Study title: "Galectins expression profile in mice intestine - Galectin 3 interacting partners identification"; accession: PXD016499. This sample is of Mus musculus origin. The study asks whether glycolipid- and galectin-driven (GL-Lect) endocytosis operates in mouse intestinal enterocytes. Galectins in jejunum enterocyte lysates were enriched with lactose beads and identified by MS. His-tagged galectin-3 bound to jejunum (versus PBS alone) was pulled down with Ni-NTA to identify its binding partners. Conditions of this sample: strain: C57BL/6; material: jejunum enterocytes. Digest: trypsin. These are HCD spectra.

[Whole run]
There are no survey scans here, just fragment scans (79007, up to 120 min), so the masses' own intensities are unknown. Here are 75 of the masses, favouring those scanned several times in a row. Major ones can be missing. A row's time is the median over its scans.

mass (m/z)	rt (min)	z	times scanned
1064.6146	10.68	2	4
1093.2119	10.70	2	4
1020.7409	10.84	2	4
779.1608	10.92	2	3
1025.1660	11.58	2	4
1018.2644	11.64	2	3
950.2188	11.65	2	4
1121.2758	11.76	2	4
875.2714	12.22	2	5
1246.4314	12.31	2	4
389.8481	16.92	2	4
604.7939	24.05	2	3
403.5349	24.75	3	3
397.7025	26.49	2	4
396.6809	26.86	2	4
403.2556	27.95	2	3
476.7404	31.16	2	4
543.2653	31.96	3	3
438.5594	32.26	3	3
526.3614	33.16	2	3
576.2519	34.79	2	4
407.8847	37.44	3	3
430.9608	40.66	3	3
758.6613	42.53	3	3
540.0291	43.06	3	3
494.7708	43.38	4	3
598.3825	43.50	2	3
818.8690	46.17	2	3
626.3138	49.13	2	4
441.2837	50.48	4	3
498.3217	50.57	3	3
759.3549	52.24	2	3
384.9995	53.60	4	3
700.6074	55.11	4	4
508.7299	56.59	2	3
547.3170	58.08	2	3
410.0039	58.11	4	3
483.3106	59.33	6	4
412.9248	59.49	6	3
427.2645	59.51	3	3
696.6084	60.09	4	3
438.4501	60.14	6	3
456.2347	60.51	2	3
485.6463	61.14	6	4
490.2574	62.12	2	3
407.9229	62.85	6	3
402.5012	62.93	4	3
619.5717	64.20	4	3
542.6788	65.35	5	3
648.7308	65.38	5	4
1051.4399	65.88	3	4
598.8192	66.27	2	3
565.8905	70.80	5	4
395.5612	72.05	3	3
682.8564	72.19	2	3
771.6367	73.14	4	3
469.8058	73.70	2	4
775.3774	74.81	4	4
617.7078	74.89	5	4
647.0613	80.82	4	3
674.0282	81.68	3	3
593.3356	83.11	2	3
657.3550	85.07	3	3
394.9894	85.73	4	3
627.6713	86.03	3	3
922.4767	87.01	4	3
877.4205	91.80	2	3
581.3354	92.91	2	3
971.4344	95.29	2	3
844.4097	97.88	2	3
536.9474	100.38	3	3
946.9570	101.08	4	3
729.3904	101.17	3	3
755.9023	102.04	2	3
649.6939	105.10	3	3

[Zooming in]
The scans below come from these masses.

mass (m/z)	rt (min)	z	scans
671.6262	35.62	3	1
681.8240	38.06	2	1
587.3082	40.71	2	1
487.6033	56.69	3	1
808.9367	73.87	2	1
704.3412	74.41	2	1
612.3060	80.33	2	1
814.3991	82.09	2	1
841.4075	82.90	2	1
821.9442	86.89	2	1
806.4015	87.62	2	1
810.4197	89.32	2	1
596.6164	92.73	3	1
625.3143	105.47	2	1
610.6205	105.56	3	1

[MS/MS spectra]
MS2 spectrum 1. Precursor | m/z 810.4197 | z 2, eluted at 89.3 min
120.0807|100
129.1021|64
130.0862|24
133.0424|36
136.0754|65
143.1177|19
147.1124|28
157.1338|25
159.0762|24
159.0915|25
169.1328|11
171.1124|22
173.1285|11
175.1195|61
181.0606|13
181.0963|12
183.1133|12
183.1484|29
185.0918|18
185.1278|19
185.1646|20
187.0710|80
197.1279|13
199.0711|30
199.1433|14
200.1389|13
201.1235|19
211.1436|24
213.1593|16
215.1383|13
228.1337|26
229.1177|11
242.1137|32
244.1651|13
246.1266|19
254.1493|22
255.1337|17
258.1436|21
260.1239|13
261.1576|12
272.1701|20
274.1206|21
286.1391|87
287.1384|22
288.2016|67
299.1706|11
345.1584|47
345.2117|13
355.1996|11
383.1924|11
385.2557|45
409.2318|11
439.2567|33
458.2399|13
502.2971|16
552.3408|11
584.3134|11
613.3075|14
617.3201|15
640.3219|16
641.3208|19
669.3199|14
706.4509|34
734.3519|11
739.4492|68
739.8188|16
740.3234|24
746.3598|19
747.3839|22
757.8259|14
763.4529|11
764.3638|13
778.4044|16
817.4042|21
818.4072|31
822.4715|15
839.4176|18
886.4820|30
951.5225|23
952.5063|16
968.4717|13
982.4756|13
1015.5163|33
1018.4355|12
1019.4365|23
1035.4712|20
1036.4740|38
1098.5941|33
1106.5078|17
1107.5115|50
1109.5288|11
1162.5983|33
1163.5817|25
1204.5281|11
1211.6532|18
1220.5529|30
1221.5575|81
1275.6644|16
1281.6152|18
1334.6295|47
Candidate peptides:
  ALC(cam)LFEM(ox)PTGVPLR (confident)
Matched peaks: Imm-F (120.0807) | Imm-C(cam) (133.0424) | a2 (157.1338) | y1 (175.1195) | b2 (185.1278) | GVP internal (254.1493) | TGV internal (258.1436) | y2 (288.2016) | b3 (345.1584) | PTGV internal (355.1996) | y3 (385.2557) | b4 (458.2399) | b6 (734.3519) | y7 (739.4492) | y8 (886.4820) | y9-CH4SO (951.5225) | y9 (1015.5163) | y10-CH4SO (1098.5941) | y10 (1162.5983) | y11 (1275.6644)

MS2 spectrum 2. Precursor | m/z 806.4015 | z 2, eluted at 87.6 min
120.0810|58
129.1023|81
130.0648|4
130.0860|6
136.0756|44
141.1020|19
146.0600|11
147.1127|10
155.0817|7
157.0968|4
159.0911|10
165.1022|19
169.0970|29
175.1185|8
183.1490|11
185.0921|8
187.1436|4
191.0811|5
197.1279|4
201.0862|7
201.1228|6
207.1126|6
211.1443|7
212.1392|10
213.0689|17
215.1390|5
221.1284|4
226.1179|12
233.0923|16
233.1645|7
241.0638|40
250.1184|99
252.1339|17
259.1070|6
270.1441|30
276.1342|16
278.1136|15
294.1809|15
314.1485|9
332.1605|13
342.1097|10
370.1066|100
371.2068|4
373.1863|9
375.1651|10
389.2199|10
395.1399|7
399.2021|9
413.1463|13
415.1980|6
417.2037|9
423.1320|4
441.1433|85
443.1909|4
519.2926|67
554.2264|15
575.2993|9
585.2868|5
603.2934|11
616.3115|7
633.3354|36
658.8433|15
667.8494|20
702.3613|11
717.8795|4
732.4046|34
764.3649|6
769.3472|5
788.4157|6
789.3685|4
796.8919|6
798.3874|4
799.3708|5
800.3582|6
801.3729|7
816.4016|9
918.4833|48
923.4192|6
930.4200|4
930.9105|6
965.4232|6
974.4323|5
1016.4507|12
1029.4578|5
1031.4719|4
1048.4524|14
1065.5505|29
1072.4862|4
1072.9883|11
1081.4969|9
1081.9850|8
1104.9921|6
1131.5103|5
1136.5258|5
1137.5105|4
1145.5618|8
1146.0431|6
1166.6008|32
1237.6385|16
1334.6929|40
Candidate peptides:
  NYPATFWVNPQFK (confident)
Matched peaks: Imm-F (120.0810) | y1-H2O (129.1023) | y1-NH3 (130.0860) | Imm-Y (136.0756) | y1 (147.1127) | Imm-W (159.0911) | a2 (250.1184) | PAT-H2O internal (252.1339) | PAT internal (270.1441) | b2 (278.1136) | y2 (294.1809) | YPA internal (332.1605) | PQF internal (373.1863) | b3 (375.1651) | y4 (519.2926) | PATFW internal (603.2934) | y5-NH3 (616.3115) | y5 (633.3354) | y11-H2O++ (658.8433) | y11++ (667.8494) | PATFWV internal (702.3613) | y6 (732.4046) | y7 (918.4833) | y8 (1065.5505) | y9 (1166.6008) | y10 (1237.6385) | y11 (1334.6929)

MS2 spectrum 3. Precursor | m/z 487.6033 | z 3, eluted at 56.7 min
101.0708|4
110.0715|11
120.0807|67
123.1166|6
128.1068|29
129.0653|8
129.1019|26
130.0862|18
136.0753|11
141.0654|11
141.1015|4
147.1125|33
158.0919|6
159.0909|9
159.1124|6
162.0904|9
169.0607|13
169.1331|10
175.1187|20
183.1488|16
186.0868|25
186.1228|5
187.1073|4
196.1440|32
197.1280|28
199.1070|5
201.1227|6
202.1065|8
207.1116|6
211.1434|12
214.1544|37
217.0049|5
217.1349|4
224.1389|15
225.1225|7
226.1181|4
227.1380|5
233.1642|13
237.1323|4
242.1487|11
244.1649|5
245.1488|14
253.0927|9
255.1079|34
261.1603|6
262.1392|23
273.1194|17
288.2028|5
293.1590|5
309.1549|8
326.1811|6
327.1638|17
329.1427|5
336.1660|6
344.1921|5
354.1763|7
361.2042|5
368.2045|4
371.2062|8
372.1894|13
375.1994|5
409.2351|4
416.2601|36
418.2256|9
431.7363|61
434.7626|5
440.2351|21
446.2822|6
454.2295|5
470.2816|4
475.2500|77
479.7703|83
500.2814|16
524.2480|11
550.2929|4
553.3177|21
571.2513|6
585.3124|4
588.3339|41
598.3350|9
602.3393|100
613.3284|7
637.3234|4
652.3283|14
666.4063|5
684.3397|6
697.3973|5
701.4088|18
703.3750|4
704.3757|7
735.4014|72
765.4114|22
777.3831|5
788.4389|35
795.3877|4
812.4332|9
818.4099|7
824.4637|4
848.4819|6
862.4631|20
Candidate peptides:
  DHSLAIGTIIGHAR (tentative)
Matched peaks: Imm-H (110.0715) | y1-NH3 (158.0919) | y1 (175.1187) | b2 (253.0927) | y4 (440.2351) | b5 (524.2480) | y5 (553.3177) | b6 (637.3234) | y6 (666.4063) | b8-H2O (777.3831) | b8 (795.3877) | y8 (824.4637)

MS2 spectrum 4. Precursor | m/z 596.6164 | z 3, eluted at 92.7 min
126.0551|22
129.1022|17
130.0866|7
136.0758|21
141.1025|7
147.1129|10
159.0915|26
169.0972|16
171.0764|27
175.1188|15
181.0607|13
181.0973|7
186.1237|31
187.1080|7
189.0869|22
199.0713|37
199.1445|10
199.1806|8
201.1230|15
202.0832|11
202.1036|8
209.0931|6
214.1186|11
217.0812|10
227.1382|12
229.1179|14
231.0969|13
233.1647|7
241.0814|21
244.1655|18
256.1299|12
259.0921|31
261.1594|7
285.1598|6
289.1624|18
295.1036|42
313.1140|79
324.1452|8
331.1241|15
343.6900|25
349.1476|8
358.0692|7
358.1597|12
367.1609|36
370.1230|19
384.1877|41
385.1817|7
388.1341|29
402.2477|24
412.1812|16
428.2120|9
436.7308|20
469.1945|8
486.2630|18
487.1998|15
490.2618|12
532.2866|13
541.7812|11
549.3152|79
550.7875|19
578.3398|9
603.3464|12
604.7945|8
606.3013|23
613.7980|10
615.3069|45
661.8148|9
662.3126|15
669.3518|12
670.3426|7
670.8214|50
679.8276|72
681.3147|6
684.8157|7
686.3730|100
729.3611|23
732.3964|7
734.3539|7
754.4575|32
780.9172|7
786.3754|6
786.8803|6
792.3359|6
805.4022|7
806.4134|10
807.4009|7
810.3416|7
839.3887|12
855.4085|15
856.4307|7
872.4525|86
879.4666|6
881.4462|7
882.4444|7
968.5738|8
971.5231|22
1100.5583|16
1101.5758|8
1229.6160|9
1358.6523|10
Candidate peptides:
  ESNVEEEVWHFLRN (confident)
Matched peaks: Imm-W (159.0915) | NV-CO internal (186.1237) | a2 (189.0869) | b2-H2O (199.0713) | VE-CO internal (201.1230) | SN internal (202.0832) | NV internal (214.1186) | b2 (217.0812) | VE internal (229.1179) | EE-CO internal (231.0969) | FL-CO internal (233.1647) | EE-H2O internal (241.0814) | EE internal (259.0921) | FL internal (261.1594) | y2 (289.1624) | b3-H2O (313.1140) | WH internal (324.1452) | b3 (331.1241) | y5++ (343.6900) | VEE internal (358.1597) | EEE-H2O internal (370.1230) | EEE internal (388.1341) | y3 (402.2477) | b4-H2O (412.1812) | y6-NH3++ (428.2120) | y6++ (436.7308) | y7++ (486.2630) | VEEE internal (487.1998) | y4-NH3 (532.2866) | y8-H2O++ (541.7812) | y4 (549.3152) | y8++ (550.7875) | y9-H2O++ (606.3013) | y9++ (615.3069) | y5-NH3 (669.3518) | y10-H2O++ (670.8214) | y10++ (679.8276) | y5 (686.3730) | y11++ (729.3611) | y12++ (786.3754) | y12++ iso1 (786.8803) | y6 (872.4525) | y7 (971.5231) | y8 (1100.5583) | y9 (1229.6160) | y10 (1358.6523)

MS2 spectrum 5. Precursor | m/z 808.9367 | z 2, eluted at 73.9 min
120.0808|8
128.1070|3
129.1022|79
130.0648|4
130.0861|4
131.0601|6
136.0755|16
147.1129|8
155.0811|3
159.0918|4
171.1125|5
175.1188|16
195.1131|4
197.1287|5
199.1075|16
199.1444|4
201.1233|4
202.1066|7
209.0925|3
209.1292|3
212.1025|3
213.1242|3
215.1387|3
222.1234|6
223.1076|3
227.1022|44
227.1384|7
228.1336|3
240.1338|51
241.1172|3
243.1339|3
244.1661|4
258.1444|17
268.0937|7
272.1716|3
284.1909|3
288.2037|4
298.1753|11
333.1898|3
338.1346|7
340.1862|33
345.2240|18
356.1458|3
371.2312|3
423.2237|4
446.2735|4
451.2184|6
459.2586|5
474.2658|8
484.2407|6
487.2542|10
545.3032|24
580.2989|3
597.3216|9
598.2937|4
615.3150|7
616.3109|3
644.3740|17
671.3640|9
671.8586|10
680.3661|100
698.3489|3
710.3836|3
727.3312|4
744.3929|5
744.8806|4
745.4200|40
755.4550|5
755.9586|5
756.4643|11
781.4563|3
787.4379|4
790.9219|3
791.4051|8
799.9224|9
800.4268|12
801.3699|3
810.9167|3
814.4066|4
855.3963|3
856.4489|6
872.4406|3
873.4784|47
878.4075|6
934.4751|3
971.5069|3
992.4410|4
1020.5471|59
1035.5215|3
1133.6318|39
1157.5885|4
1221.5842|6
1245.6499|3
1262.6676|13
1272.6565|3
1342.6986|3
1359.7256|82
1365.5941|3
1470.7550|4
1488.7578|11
Candidate peptides:
  KEPELFQTVAEGLR (confident)
Matched peaks: Imm-F (120.0808) | VA internal (171.1125) | y1 (175.1188) | EP-CO internal (199.1075) | TV internal (201.1233) | EP-H2O internal (209.0925) | EL-CO internal (215.1387) | EP internal (227.1022) | b2-H2O (240.1338) | b2-NH3 (241.1172) | EL internal (243.1339) | b2 (258.1444) | y2 (288.2037) | EPE-H2O internal (338.1346) | PEL internal (340.1862) | y3 (345.2240) | EPE internal (356.1458) | y4 (474.2658) | b4 (484.2407) | b8++ (487.2542) | y5 (545.3032) | b5-NH3 (580.2989) | b5 (597.3216) | PELFQ internal (615.3150) | y6 (644.3740) | y12-H2O++ (671.3640) | y12-NH3++ (671.8586) | y12++ (680.3661) | b6 (744.3929) | y13++ (744.8806) | y7 (745.4200) | p-H2O++ (799.9224) | p-NH3++ (800.4268) | y8-NH3 (856.4489) | y8 (873.4784) | y9 (1020.5471) | y10 (1133.6318) | y11-NH3 (1245.6499) | y11 (1262.6676) | b11 (1272.6565) | y12-NH3 (1342.6986) | y12 (1359.7256) | y13-H2O (1470.7550) | y13 (1488.7578)

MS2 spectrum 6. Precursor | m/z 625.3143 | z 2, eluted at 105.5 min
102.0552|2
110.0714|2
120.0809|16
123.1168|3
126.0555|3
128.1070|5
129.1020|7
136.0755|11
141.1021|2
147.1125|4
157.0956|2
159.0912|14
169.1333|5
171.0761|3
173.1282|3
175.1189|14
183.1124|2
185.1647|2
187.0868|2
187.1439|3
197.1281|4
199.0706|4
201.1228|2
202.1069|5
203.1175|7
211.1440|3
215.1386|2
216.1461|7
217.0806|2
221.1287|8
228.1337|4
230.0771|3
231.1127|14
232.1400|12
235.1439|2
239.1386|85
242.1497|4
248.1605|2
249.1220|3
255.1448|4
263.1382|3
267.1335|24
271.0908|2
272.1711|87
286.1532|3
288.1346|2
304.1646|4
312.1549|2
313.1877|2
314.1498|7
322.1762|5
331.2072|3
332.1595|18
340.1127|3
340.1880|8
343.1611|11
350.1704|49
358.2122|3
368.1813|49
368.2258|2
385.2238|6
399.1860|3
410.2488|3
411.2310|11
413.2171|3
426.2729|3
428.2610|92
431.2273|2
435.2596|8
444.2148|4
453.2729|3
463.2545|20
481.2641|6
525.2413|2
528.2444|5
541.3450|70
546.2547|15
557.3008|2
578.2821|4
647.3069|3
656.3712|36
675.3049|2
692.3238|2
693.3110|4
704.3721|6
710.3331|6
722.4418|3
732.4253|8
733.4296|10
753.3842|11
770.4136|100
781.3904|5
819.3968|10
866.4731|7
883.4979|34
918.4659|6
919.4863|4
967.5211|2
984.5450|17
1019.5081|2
Candidate peptides:
  (+26)-FGTVDFLGDPR (leaning)
Matched peaks: Imm-F (120.0809) | y1 (175.1189) | a2 (203.1175) | b2 (231.1127) | y2-NH3 (255.1448) | y2 (272.1711) | a3 (304.1646) | b3-H2O (314.1498) | b3 (332.1595) | b4-H2O (413.2171) | b4 (431.2273) | y4 (444.2148) | b5-H2O (528.2444) | b5 (546.2547) | y5 (557.3008) | b6-H2O (675.3049) | y6 (704.3721) | y7 (819.3968) | y8 (918.4659) | y9 (1019.5081)

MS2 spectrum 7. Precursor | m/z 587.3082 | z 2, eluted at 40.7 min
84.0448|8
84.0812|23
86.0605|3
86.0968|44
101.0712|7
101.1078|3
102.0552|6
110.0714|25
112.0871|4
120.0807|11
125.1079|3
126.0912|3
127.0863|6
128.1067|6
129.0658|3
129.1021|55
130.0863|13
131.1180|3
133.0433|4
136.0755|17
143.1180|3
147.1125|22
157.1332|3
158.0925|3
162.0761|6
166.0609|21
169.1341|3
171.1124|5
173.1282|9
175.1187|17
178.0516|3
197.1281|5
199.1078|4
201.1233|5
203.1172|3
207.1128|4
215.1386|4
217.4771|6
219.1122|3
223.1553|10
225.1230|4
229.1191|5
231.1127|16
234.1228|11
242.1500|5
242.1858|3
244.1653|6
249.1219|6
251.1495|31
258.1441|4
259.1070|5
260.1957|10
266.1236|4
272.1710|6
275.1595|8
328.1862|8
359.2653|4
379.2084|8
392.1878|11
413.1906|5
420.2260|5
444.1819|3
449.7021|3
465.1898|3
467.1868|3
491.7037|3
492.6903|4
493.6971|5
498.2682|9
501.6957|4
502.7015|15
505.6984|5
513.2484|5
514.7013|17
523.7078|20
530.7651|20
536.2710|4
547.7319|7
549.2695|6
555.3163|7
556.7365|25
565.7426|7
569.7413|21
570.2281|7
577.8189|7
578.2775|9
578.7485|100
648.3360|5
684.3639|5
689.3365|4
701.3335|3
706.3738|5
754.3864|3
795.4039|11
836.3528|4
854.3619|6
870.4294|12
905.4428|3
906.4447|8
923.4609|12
Candidate peptides:
  IHQFVEC(cam)LK (confident)
Matched peaks: Imm-E-H2O (84.0448) | Imm-K-NH3 (84.0812) | Imm-L/I (86.0968) | Imm-Q (101.0712) | Imm-K (101.1078) | Imm-E (102.0552) | Imm-H (110.0714) | Imm-F (120.0807) | y1-H2O (129.1021) | y1-NH3 (130.0863) | Imm-C(cam) (133.0433) | y1 (147.1125) | a2 (223.1553) | y2-H2O (242.1858) | b2 (251.1495) | y2 (260.1957) | b3 (379.2084) | HQF internal (413.1906) | y3 (420.2260) | y8++ (530.7651) | y4 (549.2695) | y5 (648.3360) | b6 (754.3864) | y6 (795.4039) | y7-NH3 (906.4447) | y7 (923.4609)

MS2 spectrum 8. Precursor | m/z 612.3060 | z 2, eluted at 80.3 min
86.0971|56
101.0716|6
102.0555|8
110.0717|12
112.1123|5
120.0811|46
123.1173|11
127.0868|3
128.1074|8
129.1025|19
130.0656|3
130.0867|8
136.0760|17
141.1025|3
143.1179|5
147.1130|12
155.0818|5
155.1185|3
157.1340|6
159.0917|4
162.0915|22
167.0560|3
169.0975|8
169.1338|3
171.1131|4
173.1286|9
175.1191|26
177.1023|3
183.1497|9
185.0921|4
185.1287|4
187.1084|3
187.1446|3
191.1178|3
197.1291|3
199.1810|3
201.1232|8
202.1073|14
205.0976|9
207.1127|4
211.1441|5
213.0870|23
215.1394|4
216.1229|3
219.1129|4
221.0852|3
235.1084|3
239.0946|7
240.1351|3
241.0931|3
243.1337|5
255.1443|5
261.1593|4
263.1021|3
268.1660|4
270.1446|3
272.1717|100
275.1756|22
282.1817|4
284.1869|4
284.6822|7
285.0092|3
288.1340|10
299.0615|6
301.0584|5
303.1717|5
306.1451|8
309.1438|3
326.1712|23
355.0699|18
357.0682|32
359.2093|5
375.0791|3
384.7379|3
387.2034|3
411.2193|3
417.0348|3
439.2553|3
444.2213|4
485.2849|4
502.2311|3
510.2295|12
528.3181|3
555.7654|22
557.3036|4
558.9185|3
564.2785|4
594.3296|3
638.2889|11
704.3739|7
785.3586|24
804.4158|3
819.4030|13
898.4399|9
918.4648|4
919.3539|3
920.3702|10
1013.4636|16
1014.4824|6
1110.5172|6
Candidate peptides:
  FGTVDFLGDPR (confident)
Matched peaks: Imm-L/I (86.0971) | Imm-F (120.0811) | y1 (175.1191) | a2 (177.1023) | b2 (205.0976) | y2-NH3 (255.1443) | y2 (272.1717) | b3-H2O (288.1340) | b3 (306.1451) | y3 (387.2034) | y4 (444.2213) | b5-H2O (502.2311) | y5 (557.3036) | y6 (704.3739) | y7 (819.4030) | y8 (918.4648)

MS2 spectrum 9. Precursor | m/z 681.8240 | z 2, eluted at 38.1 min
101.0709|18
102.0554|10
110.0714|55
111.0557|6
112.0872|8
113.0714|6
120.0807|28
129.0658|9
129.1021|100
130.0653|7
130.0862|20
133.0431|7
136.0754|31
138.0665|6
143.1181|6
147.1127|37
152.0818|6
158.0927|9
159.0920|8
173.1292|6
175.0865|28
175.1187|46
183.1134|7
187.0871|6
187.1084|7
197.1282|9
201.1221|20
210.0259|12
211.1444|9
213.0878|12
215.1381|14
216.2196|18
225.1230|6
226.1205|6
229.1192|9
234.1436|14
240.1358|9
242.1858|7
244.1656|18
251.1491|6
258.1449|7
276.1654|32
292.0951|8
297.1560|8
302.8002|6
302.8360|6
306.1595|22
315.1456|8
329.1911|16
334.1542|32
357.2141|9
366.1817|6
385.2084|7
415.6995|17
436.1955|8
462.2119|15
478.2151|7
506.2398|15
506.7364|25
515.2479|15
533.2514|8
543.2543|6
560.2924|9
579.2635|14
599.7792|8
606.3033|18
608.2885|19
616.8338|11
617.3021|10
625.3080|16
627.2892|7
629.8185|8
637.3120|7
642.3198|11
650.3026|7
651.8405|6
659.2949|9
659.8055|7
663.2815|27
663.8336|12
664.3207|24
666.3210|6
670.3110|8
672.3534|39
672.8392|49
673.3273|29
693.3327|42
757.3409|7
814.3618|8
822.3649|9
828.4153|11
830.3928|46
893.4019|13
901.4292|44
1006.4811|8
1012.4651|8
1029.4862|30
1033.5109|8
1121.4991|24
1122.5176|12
Candidate peptides:
  FWQAHSGIC(cam)TR (confident)
Matched peaks: Imm-Q (101.0709) | Imm-H (110.0714) | Imm-R-NH3 (112.0872) | Imm-F (120.0807) | Imm-C(cam) (133.0431) | y1-NH3 (158.0927) | Imm-W (159.0920) | y1 (175.1187) | SGI-H2O internal (240.1358) | SGI internal (258.1449) | y2 (276.1654) | a2 (306.1595) | b2 (334.1542) | y7++ (415.6995) | y3 (436.1955) | b3 (462.2119) | y9-H2O++ (506.2398) | y9-NH3++ (506.7364) | y9++ (515.2479) | b4 (533.2514) | y10-NH3++ (599.7792) | y5 (606.3033) | y10++ (608.2885) | b5 (670.3110) | y6 (693.3327) | b6 (757.3409) | b7 (814.3618) | y7 (830.3928) | y8 (901.4292) | y9-NH3 (1012.4651) | y9 (1029.4862)

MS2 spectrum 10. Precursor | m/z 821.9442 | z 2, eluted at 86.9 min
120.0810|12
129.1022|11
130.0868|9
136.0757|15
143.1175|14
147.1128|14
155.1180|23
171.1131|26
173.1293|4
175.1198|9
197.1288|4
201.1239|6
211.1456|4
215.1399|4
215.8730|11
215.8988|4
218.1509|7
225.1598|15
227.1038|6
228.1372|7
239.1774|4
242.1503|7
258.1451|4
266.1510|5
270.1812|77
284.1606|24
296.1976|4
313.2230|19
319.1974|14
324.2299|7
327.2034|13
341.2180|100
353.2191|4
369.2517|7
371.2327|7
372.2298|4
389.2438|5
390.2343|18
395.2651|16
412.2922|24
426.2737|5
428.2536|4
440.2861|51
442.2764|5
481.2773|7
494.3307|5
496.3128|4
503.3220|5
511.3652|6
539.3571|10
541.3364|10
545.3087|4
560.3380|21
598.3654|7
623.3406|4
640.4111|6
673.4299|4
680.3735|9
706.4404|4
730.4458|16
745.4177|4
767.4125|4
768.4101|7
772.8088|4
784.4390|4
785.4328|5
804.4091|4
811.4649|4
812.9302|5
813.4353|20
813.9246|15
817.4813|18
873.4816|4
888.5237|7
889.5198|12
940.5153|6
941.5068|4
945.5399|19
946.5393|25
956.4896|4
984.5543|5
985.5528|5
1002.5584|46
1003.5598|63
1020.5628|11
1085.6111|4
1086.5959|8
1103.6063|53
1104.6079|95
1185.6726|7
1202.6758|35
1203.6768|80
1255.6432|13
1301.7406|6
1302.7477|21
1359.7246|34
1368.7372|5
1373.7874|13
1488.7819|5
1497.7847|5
Candidate peptides: no reliable match

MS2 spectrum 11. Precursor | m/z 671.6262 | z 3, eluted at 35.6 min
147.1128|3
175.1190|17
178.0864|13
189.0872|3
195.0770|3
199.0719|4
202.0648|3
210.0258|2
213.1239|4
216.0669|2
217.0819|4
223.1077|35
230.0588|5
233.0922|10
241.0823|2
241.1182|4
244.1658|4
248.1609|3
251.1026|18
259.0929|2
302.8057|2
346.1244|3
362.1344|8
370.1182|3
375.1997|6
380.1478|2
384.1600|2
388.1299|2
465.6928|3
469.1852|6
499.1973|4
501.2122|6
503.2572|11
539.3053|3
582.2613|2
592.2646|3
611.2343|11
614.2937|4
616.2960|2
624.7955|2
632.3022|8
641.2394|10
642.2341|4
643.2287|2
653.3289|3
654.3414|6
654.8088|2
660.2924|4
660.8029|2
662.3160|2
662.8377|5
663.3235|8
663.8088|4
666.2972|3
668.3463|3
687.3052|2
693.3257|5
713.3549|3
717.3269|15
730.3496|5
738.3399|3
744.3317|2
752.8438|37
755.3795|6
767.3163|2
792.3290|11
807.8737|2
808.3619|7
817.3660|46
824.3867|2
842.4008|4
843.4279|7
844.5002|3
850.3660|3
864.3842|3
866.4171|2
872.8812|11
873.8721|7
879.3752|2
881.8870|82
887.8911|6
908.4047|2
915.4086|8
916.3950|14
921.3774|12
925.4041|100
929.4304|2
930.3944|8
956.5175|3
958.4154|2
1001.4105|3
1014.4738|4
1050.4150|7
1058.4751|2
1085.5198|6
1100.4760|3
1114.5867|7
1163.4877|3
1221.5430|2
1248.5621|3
Candidate peptides:
  YSEEANRIEEC(cam)EQAER (confident)
Matched peaks: y1 (175.1190) | SE-CO internal (189.0872) | SE-H2O internal (199.0719) | SE internal (217.0819) | a2 (223.1077) | b2-H2O (233.0922) | EE-H2O internal (241.0823) | b2 (251.1026) | EE internal (259.0929) | SEE internal (346.1244) | b3-H2O (362.1344) | y3 (375.1997) | b3 (380.1478) | y4 (503.2572) | y9++ (582.2613) | y5-H2O (614.2937) | y5 (632.3022) | y11++ (717.3269) | y12-NH3++ (744.3317) | y12++ (752.8438) | y6 (792.3290) | y13-H2O++ (808.3619) | y13++ (817.3660) | b7 (850.3660) | y14-H2O++ (872.8812) | y14++ (881.8870) | y15-H2O++ (916.3950) | y7 (921.3774) | y15++ (925.4041) | y8 (1050.4150) | y9 (1163.4877) | b10 (1221.5430)

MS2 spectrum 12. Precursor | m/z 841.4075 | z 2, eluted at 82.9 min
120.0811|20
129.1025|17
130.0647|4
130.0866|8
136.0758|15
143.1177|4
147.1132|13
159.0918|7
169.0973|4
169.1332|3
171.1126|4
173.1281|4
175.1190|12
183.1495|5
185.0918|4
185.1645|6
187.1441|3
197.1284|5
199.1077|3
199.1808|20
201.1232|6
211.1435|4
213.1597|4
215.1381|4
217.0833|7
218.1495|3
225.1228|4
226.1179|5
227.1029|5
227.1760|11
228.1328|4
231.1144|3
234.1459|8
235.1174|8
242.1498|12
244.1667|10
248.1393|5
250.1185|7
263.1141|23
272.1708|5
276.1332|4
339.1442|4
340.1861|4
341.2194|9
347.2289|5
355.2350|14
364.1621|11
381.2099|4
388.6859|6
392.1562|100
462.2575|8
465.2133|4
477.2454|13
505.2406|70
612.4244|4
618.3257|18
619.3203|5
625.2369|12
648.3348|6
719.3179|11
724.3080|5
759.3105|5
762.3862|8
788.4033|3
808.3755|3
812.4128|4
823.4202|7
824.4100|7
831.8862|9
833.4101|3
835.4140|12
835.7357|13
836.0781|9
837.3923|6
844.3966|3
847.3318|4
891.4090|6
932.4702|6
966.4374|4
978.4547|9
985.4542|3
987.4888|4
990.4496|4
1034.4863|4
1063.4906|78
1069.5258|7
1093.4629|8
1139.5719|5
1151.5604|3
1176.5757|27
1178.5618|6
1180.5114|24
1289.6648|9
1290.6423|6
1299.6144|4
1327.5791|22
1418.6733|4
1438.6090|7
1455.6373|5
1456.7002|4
Candidate peptides:
  ILQFSDSENWDISK (confident)
Matched peaks: Imm-F (120.0811) | y1-H2O (129.1025) | y1-NH3 (130.0866) | y1 (147.1132) | Imm-W (159.0918) | a2 (199.1808) | b2 (227.1760) | y2 (234.1459) | y3 (347.2289) | b3 (355.2350) | y4 (462.2575) | y5 (648.3348) | y12-H2O++ (719.3179) | y6 (762.3862) | y7 (891.4090) | y8 (978.4547) | b9 (1034.4863) | y10 (1180.5114) | y11 (1327.5791) | y12-NH3 (1438.6090) | y12 (1455.6373)

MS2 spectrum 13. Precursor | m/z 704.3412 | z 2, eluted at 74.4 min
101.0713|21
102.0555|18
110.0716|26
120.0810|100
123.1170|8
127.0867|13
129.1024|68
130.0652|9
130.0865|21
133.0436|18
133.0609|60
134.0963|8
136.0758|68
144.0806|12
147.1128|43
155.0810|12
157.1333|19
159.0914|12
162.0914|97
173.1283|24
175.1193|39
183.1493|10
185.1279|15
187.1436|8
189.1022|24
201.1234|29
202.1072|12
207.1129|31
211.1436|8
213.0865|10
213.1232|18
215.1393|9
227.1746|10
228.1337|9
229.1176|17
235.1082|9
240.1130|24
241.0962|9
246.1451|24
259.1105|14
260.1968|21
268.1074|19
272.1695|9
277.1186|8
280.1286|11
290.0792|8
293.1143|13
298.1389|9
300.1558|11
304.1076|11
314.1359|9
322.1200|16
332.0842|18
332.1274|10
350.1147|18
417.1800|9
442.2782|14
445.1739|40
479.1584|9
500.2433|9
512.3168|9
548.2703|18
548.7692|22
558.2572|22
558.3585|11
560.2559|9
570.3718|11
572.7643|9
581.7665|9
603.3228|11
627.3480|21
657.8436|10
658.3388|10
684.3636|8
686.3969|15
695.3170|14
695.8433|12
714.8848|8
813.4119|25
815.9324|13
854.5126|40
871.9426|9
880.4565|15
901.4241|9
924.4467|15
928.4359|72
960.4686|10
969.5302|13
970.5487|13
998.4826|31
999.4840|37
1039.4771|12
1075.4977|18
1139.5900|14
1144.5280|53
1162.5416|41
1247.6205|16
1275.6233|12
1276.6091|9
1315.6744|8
Candidate peptides:
  RLLEDGEDFSLN (confident)
Matched peaks: Imm-E (102.0555) | Imm-F (120.0810) | y1 (133.0609) | y2-H2O (228.1337) | y2-NH3 (229.1176) | y2 (246.1451) | b4 (512.3168) | b10-H2O++ (572.7643) | b10++ (581.7665) | b5 (627.3480) | b6 (684.3636) | b7 (813.4119) | b8 (928.4359) | b9 (1075.4977) | b10-H2O (1144.5280) | b10 (1162.5416) | a11 (1247.6205) | b11 (1275.6233)

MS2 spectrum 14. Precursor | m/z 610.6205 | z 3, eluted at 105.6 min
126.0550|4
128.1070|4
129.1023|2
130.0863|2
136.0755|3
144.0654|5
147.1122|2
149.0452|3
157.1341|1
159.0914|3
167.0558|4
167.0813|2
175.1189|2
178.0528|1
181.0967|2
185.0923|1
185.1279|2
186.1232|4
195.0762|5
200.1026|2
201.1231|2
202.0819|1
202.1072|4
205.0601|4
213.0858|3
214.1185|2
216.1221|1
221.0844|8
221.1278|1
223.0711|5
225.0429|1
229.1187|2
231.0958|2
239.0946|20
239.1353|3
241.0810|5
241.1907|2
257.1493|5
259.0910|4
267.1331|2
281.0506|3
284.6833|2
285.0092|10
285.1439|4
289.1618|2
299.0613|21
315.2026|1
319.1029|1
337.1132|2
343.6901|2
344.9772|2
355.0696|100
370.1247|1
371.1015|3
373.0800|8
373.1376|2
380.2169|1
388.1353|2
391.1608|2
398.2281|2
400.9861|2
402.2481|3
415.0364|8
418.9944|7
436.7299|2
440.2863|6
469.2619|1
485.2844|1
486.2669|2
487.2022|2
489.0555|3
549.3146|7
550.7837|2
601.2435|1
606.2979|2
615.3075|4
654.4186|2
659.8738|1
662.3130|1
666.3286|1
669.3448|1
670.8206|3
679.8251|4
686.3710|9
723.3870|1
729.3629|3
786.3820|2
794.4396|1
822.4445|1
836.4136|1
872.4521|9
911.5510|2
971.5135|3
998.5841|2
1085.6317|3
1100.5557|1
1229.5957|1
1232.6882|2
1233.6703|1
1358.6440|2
Against scan 4, this peptide measures about 42.01 Da heavier. Shared peaks include that scan's y8, y8++, y9, y9++, y10, y10++, y11++ and y12++. Shifted by that mass: that scan's b2 to 259.0910, b3 to 373.1376.
Candidate peptides:
  (ac)-ESNVEEEVWHFLRN (fairly confident)
Matched peaks: a1 (144.0654) | Imm-W (159.0914) | a2 (231.0958) | b2-H2O (241.0810) | b2 (259.0910) | y2 (289.1618) | y5++ (343.6901) | EEE-H2O internal (370.1247) | b3 (373.1376) | EEE internal (388.1353) | y3 (402.2481) | y6++ (436.7299) | y7++ (486.2669) | VEEE internal (487.2022) | y4 (549.3146) | y8++ (550.7837) | b5 (601.2435) | y9-H2O++ (606.2979) | y9++ (615.3075) | y5-NH3 (669.3448) | y10-H2O++ (670.8206) | y10++ (679.8251) | y5 (686.3710) | y11++ (729.3629) | y12++ (786.3820) | y6 (872.4521) | y7 (971.5135) | y8 (1100.5557) | y9 (1229.5957) | y10 (1358.6440)

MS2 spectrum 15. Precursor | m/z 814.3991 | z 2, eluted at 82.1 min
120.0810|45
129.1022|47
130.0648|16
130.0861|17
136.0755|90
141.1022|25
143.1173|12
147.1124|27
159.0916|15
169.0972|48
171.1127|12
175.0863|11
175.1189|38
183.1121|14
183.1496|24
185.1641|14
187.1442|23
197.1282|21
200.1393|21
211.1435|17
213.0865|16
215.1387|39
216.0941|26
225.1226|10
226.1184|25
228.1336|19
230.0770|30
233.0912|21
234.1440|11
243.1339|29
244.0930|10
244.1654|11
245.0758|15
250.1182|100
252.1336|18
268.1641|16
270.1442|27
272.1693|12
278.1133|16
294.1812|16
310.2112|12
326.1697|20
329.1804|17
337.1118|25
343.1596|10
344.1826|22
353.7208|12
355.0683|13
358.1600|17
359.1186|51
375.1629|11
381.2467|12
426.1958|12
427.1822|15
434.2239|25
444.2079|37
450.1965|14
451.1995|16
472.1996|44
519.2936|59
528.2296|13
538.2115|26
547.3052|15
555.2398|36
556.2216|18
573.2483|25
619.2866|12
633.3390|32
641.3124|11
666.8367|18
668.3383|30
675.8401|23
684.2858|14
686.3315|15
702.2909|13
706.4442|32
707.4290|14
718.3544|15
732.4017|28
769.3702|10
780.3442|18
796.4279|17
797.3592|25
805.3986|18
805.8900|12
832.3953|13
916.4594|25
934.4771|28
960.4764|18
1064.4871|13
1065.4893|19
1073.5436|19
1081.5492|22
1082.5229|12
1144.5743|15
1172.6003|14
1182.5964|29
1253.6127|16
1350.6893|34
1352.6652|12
Relative to scan 2, the neutral mass is about 16.00 Da heavier. Recurring here: that scan's b2, b3, y1, y2, y4, y5 and y6. Shifted by that mass: that scan's y7 to 934.4771, y8 to 1081.5492, y9 to 1182.5964, y10 to 1253.6127, y11 to 1350.6893.
Candidate peptides:
  NYPATFW(ox)VNPQFK (fairly confident)
Matched peaks: Imm-F (120.0810) | y1-H2O (129.1022) | y1-NH3 (130.0861) | Imm-Y (136.0755) | y1 (147.1124) | Imm-W (159.0916) | a2 (250.1182) | PAT-H2O internal (252.1336) | PAT internal (270.1442) | b2 (278.1133) | y2 (294.1812) | b3 (375.1629) | TFW(ox) internal (451.1995) | y4 (519.2936) | PATFW(ox) internal (619.2866) | y5 (633.3390) | y11-H2O++ (666.8367) | y11++ (675.8401) | PATFW(ox)V internal (718.3544) | y6 (732.4017) | p-H2O++ (805.3986) | p-NH3++ (805.8900) | y7 (934.4771) | y8 (1081.5492) | y9 (1182.5964) | y10 (1253.6127) | y11 (1350.6893)

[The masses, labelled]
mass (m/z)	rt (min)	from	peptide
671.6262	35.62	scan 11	YSEEANRIEEC(cam)EQAER
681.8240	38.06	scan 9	FWQAHSGIC(cam)TR
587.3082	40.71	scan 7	IHQFVEC(cam)LK
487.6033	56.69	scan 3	DHSLAIGTIIGHAR (uncertain)
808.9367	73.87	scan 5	KEPELFQTVAEGLR
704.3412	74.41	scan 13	RLLEDGEDFSLN
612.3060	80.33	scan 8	FGTVDFLGDPR
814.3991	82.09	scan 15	NYPATFW(ox)VNPQFK
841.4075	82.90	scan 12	ILQFSDSENWDISK
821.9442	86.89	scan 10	not assigned
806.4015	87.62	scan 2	NYPATFWVNPQFK
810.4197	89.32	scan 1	ALC(cam)LFEM(ox)PTGVPLR
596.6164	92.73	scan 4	ESNVEEEVWHFLRN
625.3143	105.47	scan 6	(+26)-FGTVDFLGDPR (uncertain)
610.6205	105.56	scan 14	(ac)-ESNVEEEVWHFLRN